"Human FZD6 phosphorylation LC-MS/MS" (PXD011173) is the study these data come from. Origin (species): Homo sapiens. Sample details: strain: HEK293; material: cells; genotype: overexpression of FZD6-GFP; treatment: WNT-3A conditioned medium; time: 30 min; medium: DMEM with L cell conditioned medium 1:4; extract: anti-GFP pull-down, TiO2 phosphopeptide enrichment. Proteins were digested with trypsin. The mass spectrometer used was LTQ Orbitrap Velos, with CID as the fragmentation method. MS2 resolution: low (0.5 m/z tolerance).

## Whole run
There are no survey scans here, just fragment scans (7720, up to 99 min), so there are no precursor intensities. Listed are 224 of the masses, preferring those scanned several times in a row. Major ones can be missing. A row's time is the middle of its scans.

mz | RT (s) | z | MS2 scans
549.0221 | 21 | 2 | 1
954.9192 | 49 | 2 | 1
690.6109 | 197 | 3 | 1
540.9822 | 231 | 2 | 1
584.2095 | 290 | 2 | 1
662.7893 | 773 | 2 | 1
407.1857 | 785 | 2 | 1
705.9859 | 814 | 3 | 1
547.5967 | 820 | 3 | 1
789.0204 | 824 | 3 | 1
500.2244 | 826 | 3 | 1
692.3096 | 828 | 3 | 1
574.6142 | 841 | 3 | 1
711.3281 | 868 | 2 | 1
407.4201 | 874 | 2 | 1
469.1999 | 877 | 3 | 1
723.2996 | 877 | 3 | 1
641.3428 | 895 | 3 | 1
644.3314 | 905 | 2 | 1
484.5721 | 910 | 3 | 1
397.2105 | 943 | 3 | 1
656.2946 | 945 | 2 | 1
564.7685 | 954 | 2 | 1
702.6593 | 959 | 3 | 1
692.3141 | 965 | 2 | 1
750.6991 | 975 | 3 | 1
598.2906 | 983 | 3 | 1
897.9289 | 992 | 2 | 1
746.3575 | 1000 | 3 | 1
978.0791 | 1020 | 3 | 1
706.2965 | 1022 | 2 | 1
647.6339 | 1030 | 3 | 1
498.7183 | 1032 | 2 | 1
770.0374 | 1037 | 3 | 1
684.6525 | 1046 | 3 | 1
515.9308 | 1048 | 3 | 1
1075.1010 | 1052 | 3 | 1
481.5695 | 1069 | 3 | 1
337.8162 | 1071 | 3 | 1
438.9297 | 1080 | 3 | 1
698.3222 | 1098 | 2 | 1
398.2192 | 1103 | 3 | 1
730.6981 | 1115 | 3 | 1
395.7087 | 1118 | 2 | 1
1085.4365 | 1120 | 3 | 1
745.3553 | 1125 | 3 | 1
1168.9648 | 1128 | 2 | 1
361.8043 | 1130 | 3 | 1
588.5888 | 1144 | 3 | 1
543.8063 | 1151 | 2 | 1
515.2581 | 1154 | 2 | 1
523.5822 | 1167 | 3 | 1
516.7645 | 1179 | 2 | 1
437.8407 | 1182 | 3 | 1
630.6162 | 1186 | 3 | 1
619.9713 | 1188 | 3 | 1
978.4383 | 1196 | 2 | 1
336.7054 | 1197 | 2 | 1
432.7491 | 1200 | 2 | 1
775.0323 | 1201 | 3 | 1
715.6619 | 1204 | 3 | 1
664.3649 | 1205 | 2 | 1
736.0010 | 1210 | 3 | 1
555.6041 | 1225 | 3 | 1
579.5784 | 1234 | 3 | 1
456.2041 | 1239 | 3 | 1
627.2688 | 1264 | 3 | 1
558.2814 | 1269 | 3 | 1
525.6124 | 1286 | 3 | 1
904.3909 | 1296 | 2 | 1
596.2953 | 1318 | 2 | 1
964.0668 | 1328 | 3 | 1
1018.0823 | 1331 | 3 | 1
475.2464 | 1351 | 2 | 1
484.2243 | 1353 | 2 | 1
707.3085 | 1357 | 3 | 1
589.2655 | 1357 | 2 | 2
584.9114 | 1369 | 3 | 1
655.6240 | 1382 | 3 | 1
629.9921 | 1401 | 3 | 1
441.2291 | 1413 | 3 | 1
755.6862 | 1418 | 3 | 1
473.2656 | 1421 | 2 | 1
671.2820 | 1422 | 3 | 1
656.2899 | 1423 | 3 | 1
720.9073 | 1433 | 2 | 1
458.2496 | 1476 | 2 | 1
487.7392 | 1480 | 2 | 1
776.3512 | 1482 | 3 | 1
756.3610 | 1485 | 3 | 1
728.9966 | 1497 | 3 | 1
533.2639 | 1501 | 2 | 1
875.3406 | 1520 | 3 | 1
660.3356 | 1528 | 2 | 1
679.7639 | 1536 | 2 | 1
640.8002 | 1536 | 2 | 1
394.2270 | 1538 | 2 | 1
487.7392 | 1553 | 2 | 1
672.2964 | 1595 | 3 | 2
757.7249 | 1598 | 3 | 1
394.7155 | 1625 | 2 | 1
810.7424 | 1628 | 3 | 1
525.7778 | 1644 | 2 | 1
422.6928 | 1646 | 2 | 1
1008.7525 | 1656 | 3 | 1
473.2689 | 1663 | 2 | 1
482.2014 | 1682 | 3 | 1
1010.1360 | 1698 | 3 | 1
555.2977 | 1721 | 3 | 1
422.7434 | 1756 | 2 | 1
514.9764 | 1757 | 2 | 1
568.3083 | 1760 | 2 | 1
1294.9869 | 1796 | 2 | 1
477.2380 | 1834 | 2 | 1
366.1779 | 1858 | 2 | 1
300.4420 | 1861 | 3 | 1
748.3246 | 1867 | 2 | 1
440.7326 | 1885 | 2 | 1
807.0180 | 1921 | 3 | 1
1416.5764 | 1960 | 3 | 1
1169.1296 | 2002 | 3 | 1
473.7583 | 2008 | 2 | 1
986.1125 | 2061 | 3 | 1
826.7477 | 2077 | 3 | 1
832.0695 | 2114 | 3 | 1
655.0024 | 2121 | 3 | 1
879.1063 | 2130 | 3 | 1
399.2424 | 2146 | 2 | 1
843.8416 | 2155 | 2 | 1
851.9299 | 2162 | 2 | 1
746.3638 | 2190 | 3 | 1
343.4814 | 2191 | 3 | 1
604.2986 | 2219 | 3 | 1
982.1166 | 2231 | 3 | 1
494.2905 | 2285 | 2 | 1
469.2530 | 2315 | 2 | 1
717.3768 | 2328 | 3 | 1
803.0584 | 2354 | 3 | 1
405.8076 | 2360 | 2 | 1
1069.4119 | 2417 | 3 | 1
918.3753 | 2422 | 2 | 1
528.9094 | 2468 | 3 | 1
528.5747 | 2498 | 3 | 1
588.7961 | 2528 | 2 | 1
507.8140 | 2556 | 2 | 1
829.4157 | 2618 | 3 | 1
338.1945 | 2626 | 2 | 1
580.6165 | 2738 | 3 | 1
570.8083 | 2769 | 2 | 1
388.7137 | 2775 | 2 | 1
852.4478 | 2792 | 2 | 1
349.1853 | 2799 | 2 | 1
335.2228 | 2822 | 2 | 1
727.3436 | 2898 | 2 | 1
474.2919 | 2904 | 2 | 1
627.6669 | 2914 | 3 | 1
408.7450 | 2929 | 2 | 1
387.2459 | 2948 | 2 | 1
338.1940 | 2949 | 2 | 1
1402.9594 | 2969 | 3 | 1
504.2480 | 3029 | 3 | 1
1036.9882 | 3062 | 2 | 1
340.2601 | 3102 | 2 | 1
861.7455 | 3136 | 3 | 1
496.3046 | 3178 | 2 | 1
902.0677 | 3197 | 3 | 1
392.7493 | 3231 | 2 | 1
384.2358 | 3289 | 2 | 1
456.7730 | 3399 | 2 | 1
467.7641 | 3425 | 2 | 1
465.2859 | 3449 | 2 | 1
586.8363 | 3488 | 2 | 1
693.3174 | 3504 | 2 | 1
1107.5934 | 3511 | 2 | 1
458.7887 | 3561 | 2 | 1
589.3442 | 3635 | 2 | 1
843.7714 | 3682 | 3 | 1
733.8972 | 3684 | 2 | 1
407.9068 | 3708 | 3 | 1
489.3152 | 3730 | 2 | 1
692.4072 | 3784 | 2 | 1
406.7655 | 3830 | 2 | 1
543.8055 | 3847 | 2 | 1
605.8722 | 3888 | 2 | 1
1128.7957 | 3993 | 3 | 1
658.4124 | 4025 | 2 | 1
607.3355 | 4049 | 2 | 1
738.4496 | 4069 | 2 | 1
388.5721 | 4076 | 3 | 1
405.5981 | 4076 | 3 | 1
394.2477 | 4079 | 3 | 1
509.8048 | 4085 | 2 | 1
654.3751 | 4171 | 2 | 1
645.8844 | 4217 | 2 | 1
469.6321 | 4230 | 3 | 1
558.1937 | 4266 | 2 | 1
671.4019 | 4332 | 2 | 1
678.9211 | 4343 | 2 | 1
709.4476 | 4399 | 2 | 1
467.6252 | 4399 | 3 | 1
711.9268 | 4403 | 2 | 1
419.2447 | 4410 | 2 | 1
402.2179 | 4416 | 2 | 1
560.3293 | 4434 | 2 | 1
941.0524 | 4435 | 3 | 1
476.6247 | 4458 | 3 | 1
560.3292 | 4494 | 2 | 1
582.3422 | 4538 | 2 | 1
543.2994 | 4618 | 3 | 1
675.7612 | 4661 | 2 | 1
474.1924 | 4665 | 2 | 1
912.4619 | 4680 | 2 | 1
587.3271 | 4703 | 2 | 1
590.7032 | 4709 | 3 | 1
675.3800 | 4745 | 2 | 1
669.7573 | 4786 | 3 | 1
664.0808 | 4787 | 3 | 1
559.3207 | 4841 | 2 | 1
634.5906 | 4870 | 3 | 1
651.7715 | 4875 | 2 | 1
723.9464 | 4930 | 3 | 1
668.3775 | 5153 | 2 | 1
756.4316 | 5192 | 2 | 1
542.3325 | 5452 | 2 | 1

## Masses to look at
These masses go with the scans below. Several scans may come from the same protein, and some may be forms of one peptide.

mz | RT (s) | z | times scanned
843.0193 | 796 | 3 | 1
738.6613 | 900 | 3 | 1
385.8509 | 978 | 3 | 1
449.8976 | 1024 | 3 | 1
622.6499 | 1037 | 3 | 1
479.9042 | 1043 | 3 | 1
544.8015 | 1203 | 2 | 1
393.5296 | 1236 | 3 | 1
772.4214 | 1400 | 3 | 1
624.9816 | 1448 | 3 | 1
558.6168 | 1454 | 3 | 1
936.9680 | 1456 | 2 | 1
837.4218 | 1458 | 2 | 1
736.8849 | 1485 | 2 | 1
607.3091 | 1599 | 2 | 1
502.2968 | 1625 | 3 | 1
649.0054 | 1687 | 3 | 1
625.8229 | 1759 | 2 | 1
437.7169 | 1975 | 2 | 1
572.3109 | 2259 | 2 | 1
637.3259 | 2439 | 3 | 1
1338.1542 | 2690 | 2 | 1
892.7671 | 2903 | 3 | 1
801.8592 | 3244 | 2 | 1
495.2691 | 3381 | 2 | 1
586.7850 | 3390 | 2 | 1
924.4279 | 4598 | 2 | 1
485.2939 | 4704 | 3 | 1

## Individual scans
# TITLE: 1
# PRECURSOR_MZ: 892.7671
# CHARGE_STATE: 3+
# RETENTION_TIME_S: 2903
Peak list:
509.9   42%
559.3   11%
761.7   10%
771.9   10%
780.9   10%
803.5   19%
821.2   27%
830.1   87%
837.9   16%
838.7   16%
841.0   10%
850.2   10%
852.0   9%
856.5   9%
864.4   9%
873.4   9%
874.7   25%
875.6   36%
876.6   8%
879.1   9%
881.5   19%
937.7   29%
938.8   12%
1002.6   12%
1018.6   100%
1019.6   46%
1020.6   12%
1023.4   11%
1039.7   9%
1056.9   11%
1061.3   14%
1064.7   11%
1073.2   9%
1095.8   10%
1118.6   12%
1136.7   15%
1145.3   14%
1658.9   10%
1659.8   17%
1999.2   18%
Match: SDITDTGLAQSNN(+0.98)LQVPSSSEPSSLK 0.20; or SDITDTGLAQSN(+0.98)NLQVPSSSEPSSLK 0.20; or SDITDTGLAQSNNLQ(+0.98)VPSSSEPSSLK 0.15
Annotation, taking the likeliest candidate:
y10: 1018.6
y10^2: 509.9
y11^2: 559.3
y16^2: 837.9
y18^2: 937.7
y21^2: 1073.2
b8: 803.5
b9: 874.7
b10: 1002.6
b16: 1658.9
b16^2: 830.1
b9-H2O: 856.5
b16-H2O^2: 821.2
y10 iso1: 1019.6

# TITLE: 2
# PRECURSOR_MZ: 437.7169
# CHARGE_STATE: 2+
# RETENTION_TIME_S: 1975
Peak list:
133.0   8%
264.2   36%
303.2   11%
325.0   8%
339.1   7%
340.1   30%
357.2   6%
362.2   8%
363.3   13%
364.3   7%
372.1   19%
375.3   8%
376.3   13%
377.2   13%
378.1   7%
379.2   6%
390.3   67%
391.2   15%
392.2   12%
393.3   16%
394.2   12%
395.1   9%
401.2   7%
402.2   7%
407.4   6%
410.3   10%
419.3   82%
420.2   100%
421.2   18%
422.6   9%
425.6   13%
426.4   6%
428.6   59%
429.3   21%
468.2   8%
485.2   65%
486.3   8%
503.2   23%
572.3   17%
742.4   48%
Match: DAGQISGLN 0.98
Annotation:
y1: 133.0
y3: 303.2
y4: 390.3
y5: 503.2
b4: 372.1
b5: 485.2
b6: 572.3
b8: 742.4
b5-NH3: 468.2
precursor-H2O^2: 428.6
y4 iso1: 391.2

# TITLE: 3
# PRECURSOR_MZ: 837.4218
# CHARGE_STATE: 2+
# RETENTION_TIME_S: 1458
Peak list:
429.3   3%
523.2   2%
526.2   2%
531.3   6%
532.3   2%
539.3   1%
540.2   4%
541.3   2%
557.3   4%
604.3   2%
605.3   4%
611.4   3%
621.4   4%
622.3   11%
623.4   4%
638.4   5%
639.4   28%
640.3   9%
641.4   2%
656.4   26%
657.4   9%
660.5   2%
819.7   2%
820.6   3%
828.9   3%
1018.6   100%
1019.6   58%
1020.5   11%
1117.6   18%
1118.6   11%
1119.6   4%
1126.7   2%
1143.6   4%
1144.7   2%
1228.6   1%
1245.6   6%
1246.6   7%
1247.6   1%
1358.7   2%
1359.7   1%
Match: SNNLQVPSSSEPSSLK 0.90
Annotation:
y5: 531.3
y10: 1018.6
y11: 1117.6
y12: 1245.6
b4: 429.3
b5: 557.3
b6: 656.4
b11: 1143.6
b5-H2O: 539.3
b5-NH3: 540.2
b6-H2O: 638.4
b6-NH3: 639.4
y5 iso1: 532.3
b5-NH3 iso1: 541.3
b6-NH3 iso1: 640.3
b6 iso1: 657.4
y10 iso1: 1019.6
y11 iso1: 1118.6
b11 iso1: 1144.7

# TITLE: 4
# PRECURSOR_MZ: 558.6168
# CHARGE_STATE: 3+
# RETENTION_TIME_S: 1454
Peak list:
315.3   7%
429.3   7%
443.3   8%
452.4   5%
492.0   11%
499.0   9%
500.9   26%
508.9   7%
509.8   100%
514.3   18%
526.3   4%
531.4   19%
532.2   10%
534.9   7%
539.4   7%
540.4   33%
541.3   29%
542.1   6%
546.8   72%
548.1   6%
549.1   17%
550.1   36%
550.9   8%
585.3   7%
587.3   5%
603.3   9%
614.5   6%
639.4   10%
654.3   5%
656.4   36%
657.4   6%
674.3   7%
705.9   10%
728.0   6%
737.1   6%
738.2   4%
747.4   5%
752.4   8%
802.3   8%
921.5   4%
The same neutral mass as scan 3, at another charge and at about the same time. Shared peaks include that scan's b4, b6 and y5.
Match: SNNLQVPSSSEPSSLK 0.90
Annotation:
y5: 531.4
y7: 747.4
y9: 921.5
y10^2: 509.8
y14^2: 737.1
b4: 429.3
b6: 656.4
y5-NH3: 514.3
y10-H2O^2: 500.9
b6-NH3: 639.4
b10-H2O^2: 499.0
b6 iso1: 657.4

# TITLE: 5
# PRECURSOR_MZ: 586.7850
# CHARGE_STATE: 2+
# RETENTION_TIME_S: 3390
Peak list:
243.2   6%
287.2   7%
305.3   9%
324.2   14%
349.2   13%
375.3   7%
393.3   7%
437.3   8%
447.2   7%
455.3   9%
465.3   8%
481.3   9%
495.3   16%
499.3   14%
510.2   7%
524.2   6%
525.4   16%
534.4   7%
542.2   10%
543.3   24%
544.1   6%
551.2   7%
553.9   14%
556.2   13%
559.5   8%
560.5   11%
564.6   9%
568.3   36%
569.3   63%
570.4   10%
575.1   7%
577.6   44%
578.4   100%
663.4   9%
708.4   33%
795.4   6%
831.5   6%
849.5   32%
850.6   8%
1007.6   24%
Match: IYTSPTWSAF 0.99
Annotation:
y3: 324.2
y4: 510.2
y6: 708.4
y7: 795.4
b4: 465.3
b6: 663.4
b7: 849.5
b9: 1007.6
b4-H2O: 447.2
b7-H2O: 831.5
a4: 437.3
a5: 534.4
precursor-H2O^2: 577.6
b7 iso1: 850.6

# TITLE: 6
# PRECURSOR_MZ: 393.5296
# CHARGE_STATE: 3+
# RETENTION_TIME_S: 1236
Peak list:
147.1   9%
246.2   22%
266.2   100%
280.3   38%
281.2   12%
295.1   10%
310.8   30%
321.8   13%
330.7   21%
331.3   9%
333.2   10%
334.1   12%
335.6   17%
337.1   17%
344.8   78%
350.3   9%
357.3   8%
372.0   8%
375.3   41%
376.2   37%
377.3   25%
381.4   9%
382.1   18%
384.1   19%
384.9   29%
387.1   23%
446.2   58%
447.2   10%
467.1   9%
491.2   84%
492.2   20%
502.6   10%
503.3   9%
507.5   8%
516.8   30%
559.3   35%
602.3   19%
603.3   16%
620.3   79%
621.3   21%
Match: SKDDIENMVK 0.99
Annotation:
y1: 147.1
y2: 246.2
y4: 491.2
y5: 620.3
y5^2: 310.8
b4: 446.2
b5: 559.3
b5^2: 280.3
b6^2: 344.8
b8^2: 467.1
b9^2: 516.8
b4 iso1: 447.2
y4 iso1: 492.2
y5 iso1: 621.3

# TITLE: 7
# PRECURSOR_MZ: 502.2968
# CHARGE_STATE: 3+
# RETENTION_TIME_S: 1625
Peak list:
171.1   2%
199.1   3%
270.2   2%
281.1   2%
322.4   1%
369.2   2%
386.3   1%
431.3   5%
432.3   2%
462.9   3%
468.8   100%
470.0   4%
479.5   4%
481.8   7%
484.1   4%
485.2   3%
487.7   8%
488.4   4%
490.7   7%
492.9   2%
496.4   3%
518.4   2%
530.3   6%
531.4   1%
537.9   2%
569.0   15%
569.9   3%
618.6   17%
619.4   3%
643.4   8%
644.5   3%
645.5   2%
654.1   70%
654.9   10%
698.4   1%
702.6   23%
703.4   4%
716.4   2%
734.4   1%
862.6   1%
Match: TPAVTTYKLVINGK 0.99
Annotation:
y4: 431.3
y5: 530.3
y6: 643.4
y10^2: 569.0
y11^2: 618.6
y12^2: 654.1
y13^2: 702.6
y13^3: 468.8
b2: 199.1
b3: 270.2
b4: 369.2
b7: 734.4
b9^2: 488.4
b7-H2O: 716.4
precursor-H2O^3: 496.4
y4 iso1: 432.3
y5 iso1: 531.4
y6 iso1: 644.5

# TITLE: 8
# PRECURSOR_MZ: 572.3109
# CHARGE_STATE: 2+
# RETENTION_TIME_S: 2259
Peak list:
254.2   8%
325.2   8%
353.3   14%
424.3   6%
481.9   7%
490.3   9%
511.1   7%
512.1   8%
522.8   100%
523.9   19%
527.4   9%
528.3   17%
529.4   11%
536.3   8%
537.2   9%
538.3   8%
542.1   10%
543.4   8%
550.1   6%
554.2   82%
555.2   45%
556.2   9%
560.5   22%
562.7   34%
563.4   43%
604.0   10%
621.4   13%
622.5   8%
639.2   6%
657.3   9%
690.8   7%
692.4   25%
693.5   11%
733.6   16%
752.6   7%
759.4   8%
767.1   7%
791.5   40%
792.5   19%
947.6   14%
Match: RPVAMVM(+15.99)PAR 0.95
Annotation:
y4: 490.3
y7: 791.5
b2: 254.2
b3: 353.3
b4: 424.3
a5: 527.4
a3 or y3-H2O: 325.2
precursor-H2O^2: 563.4
y7 iso1: 792.5

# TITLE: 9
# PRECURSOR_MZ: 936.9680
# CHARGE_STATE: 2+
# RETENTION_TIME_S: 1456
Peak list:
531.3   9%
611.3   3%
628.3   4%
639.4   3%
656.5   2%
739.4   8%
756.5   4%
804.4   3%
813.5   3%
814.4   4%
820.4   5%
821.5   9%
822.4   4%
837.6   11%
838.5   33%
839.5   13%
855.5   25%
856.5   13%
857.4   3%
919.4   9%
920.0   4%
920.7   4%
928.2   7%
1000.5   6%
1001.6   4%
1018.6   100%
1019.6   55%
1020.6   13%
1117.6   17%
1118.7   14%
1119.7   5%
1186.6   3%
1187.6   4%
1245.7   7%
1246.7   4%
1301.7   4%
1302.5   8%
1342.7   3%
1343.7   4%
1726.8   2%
Compared with scan 3, the neutral mass is about 199.09 Da heavier. Recurring here: that scan's y5, y10, y11 and y12. Moved by the same mass: that scan's b4 to 628.3 (b6 here), b5 to 756.5 (b7 here), b6 to 855.5 (b8 here), b11 to 1342.7 (b13 here).
Match: AQSNNLQVPSSSEPSSLK 0.90
Annotation:
y5: 531.3
y10: 1018.6
y11: 1117.6
y12: 1245.7
b6: 628.3
b7: 756.5
b8: 855.5
b13: 1342.7
b17: 1726.8
y10-H2O: 1000.5
b6-NH3: 611.3
b7-NH3: 739.4
b8-NH3: 838.5
y16^2 or b8-H2O: 837.6
precursor-H2O^2: 928.2
b8-NH3 iso1: 839.5
b8 iso1: 856.5
y10 iso1: 1019.6
y11 iso1: 1118.7
y12 iso1: 1246.7

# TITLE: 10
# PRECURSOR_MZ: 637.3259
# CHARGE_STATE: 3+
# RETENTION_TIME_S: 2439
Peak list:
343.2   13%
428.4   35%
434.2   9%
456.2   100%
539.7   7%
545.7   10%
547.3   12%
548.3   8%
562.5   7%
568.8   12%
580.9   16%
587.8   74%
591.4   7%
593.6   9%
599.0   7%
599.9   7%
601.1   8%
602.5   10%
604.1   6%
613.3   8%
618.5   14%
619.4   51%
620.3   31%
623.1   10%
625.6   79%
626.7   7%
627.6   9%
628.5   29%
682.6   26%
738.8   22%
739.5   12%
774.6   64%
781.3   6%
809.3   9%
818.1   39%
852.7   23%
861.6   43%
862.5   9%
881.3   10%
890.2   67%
Match: NHEEEVKGLQAQIASSGL 0.90
Annotation:
y5: 434.2
y6: 547.3
b11^2: 618.5
b12^2: 682.6
b13^2: 738.8
b14^2: 774.6
b15^2: 818.1
b16^2: 861.6
b17^2: 890.2
b16-H2O^2: 852.7

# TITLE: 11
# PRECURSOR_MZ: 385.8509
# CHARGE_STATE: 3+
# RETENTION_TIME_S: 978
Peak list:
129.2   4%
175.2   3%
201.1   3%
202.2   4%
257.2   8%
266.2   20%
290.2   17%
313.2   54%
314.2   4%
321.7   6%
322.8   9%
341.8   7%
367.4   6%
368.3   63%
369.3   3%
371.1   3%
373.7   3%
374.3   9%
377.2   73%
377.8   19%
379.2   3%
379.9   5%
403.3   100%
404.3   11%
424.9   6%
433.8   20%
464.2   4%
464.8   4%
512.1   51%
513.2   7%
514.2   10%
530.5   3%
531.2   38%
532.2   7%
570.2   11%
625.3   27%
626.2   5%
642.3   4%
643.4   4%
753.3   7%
Match: HGDSDLQLDR 0.99
Annotation:
y1: 175.2
y2: 290.2
y3: 403.3
y3^2: 202.2
y4: 531.2
y4^2: 266.2
y5^2: 322.8
b5: 512.1
b6: 625.3
b6^2: 313.2
b7: 753.3
b7^2: 377.2
b8^2: 433.8
y4-NH3: 514.2
b4-H2O: 379.2
b7-H2O^2: 368.3
y3 iso1: 404.3
y4 iso1: 532.2
b6 iso1: 626.2

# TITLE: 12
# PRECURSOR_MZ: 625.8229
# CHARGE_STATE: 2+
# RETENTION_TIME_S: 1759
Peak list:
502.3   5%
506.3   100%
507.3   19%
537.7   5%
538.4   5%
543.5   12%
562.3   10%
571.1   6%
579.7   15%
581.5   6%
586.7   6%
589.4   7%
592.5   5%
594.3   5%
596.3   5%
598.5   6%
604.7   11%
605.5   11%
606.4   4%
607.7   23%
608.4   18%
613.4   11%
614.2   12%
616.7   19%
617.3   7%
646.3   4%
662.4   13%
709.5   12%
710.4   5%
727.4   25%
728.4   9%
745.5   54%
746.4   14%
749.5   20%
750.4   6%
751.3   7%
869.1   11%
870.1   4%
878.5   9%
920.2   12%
Match: ASTLESGVPSRF 0.99
Annotation:
y4: 506.3
y5: 605.5
y6: 662.4
y7: 749.5
y8: 878.5
b5: 502.3
b6: 589.4
b7: 646.3
b8: 745.5
b11^2: 543.5
b8-H2O: 727.4
y4 iso1: 507.3
y5 iso1: 606.4
b8-H2O iso1: 728.4
b8 iso1: 746.4
y7 iso1: 750.4

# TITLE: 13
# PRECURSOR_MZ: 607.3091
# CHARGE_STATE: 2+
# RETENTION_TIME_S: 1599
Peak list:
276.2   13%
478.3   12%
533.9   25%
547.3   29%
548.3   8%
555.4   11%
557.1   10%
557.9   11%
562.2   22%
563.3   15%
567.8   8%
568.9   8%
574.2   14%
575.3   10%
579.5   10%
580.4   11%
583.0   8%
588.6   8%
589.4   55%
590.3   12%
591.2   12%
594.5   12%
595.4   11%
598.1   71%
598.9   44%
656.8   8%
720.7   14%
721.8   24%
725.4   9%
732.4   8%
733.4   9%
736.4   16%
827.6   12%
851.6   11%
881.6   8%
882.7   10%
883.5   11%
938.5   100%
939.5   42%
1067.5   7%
Match: FKSDELEFAK 0.99
Annotation:
y6: 736.4
y7: 851.6
y8: 938.5
y9^2: 533.9
b2: 276.2
b4: 478.3
b9: 1067.5
precursor-H2O^2: 598.1
y8 iso1: 939.5

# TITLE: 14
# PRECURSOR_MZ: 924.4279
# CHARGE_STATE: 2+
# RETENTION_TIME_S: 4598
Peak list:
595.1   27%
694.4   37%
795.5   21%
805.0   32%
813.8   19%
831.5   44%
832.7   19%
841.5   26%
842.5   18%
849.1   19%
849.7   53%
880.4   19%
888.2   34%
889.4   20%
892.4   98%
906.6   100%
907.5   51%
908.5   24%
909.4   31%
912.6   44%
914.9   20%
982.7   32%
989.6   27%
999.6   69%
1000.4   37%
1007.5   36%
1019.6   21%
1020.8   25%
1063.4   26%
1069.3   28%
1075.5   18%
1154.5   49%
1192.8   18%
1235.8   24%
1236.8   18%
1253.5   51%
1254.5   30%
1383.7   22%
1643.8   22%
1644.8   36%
Relative to scan 5, this peptide measures about 675.29 Da heavier. Recurring here: that scan's b7 and b9. Moved by the same mass: that scan's y3 to 999.6 (y9 here), y6 to 1383.7 (y12 here).
Match: IYTSPTWSAFVTDSSW 0.90
Annotation:
y5: 595.1
y6: 694.4
y7: 841.5
y8: 912.6
y9: 999.6
y12: 1383.7
b7: 849.7
b9: 1007.5
b10: 1154.5
b11: 1253.5
b15: 1643.8
b7-H2O: 831.5
b9-H2O: 989.6
b11-H2O: 1235.8
b7-H2O iso1: 832.7
y7 iso1: 842.5
y9 iso1: 1000.4
b11-H2O iso1: 1236.8
b11 iso1: 1254.5

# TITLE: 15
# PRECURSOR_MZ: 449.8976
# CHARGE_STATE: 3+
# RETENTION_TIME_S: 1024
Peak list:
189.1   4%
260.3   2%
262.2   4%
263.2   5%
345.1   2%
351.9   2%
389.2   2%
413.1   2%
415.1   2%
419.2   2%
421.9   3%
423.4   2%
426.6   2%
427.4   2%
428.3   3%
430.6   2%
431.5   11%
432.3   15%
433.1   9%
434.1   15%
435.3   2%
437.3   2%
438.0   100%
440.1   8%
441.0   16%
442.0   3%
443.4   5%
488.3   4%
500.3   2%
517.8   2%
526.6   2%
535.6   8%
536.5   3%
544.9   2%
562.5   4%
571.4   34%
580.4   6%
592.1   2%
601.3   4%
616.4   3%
Match: STAADGQTQVEIK 0.99
Annotation:
y3: 389.2
y4: 488.3
y5: 616.4
y7^2: 423.4
y11^2: 580.4
b2: 189.1
y11-H2O^2: 571.4
b5-H2O: 428.3

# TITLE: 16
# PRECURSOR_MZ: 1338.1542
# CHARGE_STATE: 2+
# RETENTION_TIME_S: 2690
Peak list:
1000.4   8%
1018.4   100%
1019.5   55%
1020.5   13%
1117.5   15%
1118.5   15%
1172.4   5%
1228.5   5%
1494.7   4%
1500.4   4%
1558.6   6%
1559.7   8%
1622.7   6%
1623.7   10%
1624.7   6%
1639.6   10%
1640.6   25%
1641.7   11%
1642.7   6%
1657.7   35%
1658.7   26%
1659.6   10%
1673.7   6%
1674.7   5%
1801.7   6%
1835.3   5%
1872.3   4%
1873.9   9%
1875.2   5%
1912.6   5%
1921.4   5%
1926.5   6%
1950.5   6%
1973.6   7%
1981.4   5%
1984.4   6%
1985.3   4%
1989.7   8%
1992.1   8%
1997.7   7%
Against scan 9, this peptide measures about 802.37 Da heavier. Shared peaks include scan 9's y10 and y11. Shifted by that mass: that scan's b7 to 1558.6 (b15 here), b8 to 1657.7 (b16 here).
Match: SDITDTGLAQSNNLQVPSSSEPSSLK 0.60
Annotation:
y10: 1018.4
y11: 1117.5
y16: 1673.7
y17: 1801.7
b15: 1558.6
b16: 1657.7
y10-H2O: 1000.4
y12-NH3: 1228.5
b16-H2O: 1639.6
b16-NH3: 1640.6
y10 iso1: 1019.5
b16-NH3 iso1: 1641.7
b16 iso1: 1658.7
y16 iso1: 1674.7

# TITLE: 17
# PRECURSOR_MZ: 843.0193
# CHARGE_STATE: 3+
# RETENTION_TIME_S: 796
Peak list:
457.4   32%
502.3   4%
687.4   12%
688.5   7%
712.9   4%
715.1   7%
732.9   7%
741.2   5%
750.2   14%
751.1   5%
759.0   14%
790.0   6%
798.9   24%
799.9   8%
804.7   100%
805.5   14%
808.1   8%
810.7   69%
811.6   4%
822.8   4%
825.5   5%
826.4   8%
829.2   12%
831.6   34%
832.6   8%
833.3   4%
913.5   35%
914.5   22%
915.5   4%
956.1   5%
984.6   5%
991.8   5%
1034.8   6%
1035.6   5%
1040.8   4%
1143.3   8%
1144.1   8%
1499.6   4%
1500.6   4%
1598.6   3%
Match: QNSESGEKNEGSES(+79.97)APEGQAQQR 0.40; or QNSESGEKNEGS(+79.97)ESAPEGQAQQR 0.35; or QNSES(+79.97)GEKNEGSESAPEGQAQQR 0.10
Annotation, taking the likeliest candidate:
y4: 502.3
y6: 687.4
y8: 913.5
y8^2: 457.4
y9: 984.6
y13^2: 712.9
y19^2: 1034.8
y21^2: 1143.3
b15^2: 808.1
y15-H2O^2: 825.5
b7-NH3: 715.1
b15-H3PO4^2: 759.0
b15-H2O^2: 798.9
precursor-H3PO4^3: 810.7
y8 iso1: 914.5

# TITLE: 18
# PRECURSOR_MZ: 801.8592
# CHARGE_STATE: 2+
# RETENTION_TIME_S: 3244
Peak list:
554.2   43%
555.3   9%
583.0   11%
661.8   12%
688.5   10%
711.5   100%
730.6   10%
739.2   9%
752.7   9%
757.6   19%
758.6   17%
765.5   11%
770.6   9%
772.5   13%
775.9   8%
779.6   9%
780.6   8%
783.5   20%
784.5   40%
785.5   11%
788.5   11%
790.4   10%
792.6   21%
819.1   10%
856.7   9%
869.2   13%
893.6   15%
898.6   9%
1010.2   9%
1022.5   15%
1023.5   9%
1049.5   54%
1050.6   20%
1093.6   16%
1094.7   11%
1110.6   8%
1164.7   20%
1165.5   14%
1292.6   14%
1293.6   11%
Match: DHAMVPLEEAAQEY 0.99
Annotation:
y9: 1049.5
b5: 554.2
b8: 893.6
b9: 1022.5
b10: 1093.6
b11: 1164.7
b11^2: 583.0
b12: 1292.6
b13^2: 711.5
b5 iso1: 555.3
b9 iso1: 1023.5
y9 iso1: 1050.6
b10 iso1: 1094.7
b12 iso1: 1293.6

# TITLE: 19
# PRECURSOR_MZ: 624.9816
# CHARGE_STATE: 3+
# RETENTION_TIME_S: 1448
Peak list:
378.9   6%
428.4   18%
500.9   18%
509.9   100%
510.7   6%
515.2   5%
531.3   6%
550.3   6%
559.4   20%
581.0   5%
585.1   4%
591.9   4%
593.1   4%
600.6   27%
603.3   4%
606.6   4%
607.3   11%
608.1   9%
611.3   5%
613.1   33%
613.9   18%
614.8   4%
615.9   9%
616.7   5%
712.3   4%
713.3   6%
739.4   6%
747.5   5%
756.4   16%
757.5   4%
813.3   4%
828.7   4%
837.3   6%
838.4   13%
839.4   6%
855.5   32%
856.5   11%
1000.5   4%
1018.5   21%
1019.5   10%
The same neutral mass as scan 9, at another charge and at about the same time. Recurring here: that scan's b7, b8, y5 and y10.
Match: AQSNNLQVPSSSEPSSLK 0.90
Annotation:
y5: 531.3
y7: 747.5
y10: 1018.5
y10^2: 509.9
y11^2: 559.4
b5: 515.2
b7: 756.4
b8: 855.5
b8^2: 428.4
b12^2: 607.3
y10-H2O: 1000.5
y10-H2O^2: 500.9
b6-NH3: 611.3
b7-NH3: 739.4
b8-NH3: 838.4
b7 iso1: 757.5
b8-NH3 iso1: 839.4
b8 iso1: 856.5
y10 iso1: 1019.5

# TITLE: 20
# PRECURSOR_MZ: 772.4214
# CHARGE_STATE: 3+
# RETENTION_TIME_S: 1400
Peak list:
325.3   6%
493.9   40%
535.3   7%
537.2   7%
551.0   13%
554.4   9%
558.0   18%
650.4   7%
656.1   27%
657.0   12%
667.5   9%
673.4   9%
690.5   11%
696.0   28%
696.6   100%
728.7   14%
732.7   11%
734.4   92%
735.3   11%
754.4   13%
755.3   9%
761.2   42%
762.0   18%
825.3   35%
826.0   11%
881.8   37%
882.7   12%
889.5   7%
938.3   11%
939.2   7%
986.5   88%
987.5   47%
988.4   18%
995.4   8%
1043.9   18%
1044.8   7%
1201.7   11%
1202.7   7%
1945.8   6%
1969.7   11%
Match: DNPNLIKPIPVKPSENQQQR 0.99
Annotation:
y5: 673.4
y7: 889.5
y8: 986.5
y8^2: 493.9
y9^2: 558.0
y11^2: 656.1
y13^2: 761.2
y14^2: 825.3
y15^2: 881.8
y16^2: 938.3
y17^2: 995.4
y18^2: 1043.9
y18^3: 696.0
y19^3: 734.4
b5: 554.4
b6: 667.5
b11: 1201.7
b5-NH3: 537.2
b6-NH3: 650.4
y8 iso1: 987.5
b11 iso1: 1202.7

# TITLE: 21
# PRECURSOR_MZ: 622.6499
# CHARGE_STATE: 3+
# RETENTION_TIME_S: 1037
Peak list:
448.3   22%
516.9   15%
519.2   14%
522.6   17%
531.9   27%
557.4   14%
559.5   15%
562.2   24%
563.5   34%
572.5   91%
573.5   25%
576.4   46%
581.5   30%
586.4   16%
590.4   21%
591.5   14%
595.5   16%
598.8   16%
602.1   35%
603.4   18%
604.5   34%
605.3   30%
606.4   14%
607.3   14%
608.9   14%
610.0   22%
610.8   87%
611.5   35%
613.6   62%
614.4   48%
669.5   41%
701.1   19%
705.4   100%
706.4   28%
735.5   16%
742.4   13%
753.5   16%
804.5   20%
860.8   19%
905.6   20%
Match: none found

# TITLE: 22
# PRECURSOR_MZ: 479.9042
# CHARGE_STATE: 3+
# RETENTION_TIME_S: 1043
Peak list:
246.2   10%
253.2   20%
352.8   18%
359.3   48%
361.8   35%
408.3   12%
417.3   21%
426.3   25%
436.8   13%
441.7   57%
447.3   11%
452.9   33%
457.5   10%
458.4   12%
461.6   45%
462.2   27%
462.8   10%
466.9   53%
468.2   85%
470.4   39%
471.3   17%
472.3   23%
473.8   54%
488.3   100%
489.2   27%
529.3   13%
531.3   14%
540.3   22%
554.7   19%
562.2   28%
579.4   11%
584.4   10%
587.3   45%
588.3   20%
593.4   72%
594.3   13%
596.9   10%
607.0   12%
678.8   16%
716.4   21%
Match: DHKPEDEVELAR 0.99
Annotation:
y2: 246.2
y3: 359.3
y4: 488.3
y5: 587.3
y6: 716.4
y9^2: 529.3
y10^2: 593.4
y11^3: 441.7
b2: 253.2
b6^2: 361.8
b7^2: 426.3
b9^2: 540.3
b10^2: 596.9
b6-H2O^2: 352.8
b7-H2O^2: 417.3
b8-H2O^2: 466.9
b9-H2O^2: 531.3
precursor-H2O^3: 473.8
y4 iso1: 489.2
y5 iso1: 588.3

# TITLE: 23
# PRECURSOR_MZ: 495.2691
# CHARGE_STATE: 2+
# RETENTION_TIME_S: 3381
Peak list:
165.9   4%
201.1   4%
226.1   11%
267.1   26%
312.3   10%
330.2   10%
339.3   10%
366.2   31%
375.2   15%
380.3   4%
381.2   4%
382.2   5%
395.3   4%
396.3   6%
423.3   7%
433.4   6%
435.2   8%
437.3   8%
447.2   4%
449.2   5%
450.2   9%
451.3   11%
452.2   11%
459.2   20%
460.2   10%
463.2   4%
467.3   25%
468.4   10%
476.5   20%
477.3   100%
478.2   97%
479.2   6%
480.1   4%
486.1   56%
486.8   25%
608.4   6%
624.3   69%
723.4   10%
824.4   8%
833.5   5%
Match: GVPQIEVTF 0.98
Annotation:
y2: 267.1
y3: 366.2
y5: 608.4
y7: 833.5
b4: 382.2
b6: 624.3
b7: 723.4
b8: 824.4
b5-H2O: 477.3
a3: 226.1
a5: 467.3
precursor-H2O^2: 486.1

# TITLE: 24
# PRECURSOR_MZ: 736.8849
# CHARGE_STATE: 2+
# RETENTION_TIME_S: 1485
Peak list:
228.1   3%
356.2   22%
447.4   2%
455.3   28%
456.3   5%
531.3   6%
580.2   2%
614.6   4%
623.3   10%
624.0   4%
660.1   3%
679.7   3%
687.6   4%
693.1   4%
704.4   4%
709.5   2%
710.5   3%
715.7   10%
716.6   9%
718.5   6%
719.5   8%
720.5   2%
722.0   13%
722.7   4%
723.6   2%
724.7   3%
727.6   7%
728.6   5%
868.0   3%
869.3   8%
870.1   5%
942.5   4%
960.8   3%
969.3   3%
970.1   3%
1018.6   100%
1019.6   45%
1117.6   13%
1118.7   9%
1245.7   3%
Relative to scan 4, the neutral mass is about 201.07 Da lighter. The peaks in common include scan 4's y5. Shifted by that mass: that scan's b4 to 228.1 (b2 here), b6 to 455.3 (b4 here).
Match: NLQVPSSSEPSSLK 0.90
Annotation:
y5: 531.3
y10: 1018.6
y11: 1117.6
y12: 1245.7
y12^2: 623.3
b2: 228.1
b3: 356.2
b4: 455.3
b9: 942.5
b7-NH3: 709.5
b4 iso1: 456.3
y10 iso1: 1019.6
y11 iso1: 1118.7

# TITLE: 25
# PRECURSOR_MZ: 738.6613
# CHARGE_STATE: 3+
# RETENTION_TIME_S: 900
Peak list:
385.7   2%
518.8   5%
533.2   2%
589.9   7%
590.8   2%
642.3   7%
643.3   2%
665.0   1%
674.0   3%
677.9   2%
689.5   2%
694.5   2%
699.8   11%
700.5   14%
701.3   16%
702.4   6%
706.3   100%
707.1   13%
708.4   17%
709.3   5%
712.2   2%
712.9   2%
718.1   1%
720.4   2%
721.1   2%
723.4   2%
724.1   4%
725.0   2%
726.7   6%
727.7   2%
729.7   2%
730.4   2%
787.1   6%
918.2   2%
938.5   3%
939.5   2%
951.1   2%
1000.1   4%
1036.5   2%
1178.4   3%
Match: unidentified

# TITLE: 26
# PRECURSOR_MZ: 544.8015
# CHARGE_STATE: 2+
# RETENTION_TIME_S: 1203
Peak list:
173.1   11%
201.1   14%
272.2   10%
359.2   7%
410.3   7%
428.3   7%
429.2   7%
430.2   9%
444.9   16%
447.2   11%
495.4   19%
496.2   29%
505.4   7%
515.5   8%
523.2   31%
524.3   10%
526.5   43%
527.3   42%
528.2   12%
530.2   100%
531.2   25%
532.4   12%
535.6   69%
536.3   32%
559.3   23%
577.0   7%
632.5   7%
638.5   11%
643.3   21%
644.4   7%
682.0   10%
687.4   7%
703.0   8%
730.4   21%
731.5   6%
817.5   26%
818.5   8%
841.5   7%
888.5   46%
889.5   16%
Match: EGTASLEIIR 0.55
Annotation:
y4: 530.2
y5: 643.3
y6: 730.4
b4: 359.2
b6: 559.3
b5-H2O: 428.3
precursor-H2O^2: 535.6
y4 iso1: 531.2
y5 iso1: 644.4
y6 iso1: 731.5

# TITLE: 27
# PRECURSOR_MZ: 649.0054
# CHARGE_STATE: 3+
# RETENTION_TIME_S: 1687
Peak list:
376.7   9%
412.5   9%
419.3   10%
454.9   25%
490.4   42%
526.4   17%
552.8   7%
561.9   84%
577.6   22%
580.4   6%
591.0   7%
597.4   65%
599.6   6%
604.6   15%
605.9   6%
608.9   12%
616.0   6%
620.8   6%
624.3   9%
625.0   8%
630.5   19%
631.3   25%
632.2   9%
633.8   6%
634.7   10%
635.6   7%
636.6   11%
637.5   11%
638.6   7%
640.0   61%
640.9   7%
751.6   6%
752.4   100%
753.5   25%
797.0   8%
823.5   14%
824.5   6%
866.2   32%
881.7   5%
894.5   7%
Match: TLPQAPTEAAAAAPQDPAPK 0.90
Annotation:
y7: 752.4
y7^2: 376.7
y8: 823.5
y9: 894.5
y18^2: 866.2
b11^2: 526.4
b12^2: 561.9
b13^2: 597.4
b12-H2O^2: 552.8
y4 or y8^2: 412.5
y8 iso1: 824.5

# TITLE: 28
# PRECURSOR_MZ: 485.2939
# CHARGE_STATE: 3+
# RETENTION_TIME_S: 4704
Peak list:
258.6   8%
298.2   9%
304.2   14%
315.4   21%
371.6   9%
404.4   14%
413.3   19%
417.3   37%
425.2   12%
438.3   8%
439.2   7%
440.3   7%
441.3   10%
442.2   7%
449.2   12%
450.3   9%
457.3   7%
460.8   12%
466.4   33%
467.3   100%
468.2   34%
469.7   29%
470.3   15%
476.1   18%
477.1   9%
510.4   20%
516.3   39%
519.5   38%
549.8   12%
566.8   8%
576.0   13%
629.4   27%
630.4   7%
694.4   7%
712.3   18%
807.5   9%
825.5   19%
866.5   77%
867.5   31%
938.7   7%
Match: ELLQEVIIVLER 0.99
Annotation:
y2: 304.2
y3: 417.3
y4: 516.3
y4^2: 258.6
y5: 629.4
y5^2: 315.4
y6^2: 371.6
y9^2: 549.8
b6: 712.3
b7: 825.5
b7^2: 413.3
b8: 938.7
b8^2: 469.7
b9^2: 519.5
b10^2: 576.0
b4-H2O: 466.4
b4-NH3: 467.3
b6-H2O: 694.4
b7-H2O: 807.5
b7-H2O^2: 404.4
b8-H2O^2: 460.8
b9-H2O^2: 510.4
b4-NH3 iso1: 468.2
y5 iso1: 630.4

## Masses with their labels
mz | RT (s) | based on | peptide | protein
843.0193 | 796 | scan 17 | QNSESGEKNEGSES(+79.97)APEGQAQQR (site uncertain) | YBX1
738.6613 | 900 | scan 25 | unknown | -
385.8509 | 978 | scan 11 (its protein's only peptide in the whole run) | HGDSDLQLDR | TUBB (rests on one peptide)
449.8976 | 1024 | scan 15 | STAADGQTQVEIK | HSPA9
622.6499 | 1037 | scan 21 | unknown | -
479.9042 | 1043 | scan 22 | DHKPEDEVELAR | PPM1G
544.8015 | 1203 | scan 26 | EGTASLEIIR (uncertain) | TTN, if the peptide is right
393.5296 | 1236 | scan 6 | SKDDIENMVK | HSPA9
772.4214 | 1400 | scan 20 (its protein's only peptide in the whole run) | DNPNLIKPIPVKPSENQQQR | DCP1B (rests on one peptide)
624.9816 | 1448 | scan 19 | AQSNNLQVPSSSEPSSLK | FZD6
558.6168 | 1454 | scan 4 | SNNLQVPSSSEPSSLK | FZD6
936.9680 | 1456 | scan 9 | AQSNNLQVPSSSEPSSLK | FZD6
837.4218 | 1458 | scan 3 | SNNLQVPSSSEPSSLK | FZD6
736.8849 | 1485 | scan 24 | NLQVPSSSEPSSLK | FZD6
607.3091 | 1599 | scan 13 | FKSDELEFAK | FZD6
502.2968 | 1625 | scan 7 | TPAVTTYKLVINGK | spg of Streptococcus sp., a contaminant
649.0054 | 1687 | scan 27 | TLPQAPTEAAAAAPQDPAPK | YBX3
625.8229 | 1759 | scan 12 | ASTLESGVPSRF | -
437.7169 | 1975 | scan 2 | DAGQISGLN | HSPA9
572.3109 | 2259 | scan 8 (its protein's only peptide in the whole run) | RPVAMVM(+15.99)PAR | PLEC (rests on one peptide)
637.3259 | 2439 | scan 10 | NHEEEVKGLQAQIASSGL | KRT18 (or a close relative)
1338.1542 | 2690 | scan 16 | SDITDTGLAQSNNLQVPSSSEPSSLK (uncertain) | FZD6, if the peptide is right
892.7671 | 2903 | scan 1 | SDITDTGLAQSNN(+0.98)LQVPSSSEPSSLK (only a guess) | FZD6, if the peptide is right
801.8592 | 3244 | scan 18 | DHAMVPLEEAAQEY | TRIM21
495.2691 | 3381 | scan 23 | GVPQIEVTF | HSPA9 (or a close relative)
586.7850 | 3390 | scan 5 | IYTSPTWSAF | LGALS3BP
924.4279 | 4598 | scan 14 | IYTSPTWSAFVTDSSW | LGALS3BP
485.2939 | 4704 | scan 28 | ELLQEVIIVLER | TRIM21

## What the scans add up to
- Scans 2, 6, 15 and 23: 4 peptides of Stress-70 protein, mitochondrial (HSPA9, P38646). These scans cover residues 207-215, 473-485, 514-522 and 554-563 of its 679 residues. 1 of the peptides could also come from a close relative.
- Scans 3, 4, 9, 13, 19 and 24: 4 peptides of Frizzled-6 (FZD6, O60353). These scans cover residues 190-199 and 664-681 of its 706 residues. Scans 1 and 16 may belong here too.
- Scans 5 and 14: 2 peptides of Galectin-3-binding protein (LGALS3BP, Q08380). These scans cover residues 408-423 of its 585 residues.
- Scans 18 and 28: 2 peptides of E3 ubiquitin-protein ligase TRIM21 (TRIM21, P19474). These scans cover residues 122-135 and 242-253 of its 475 residues.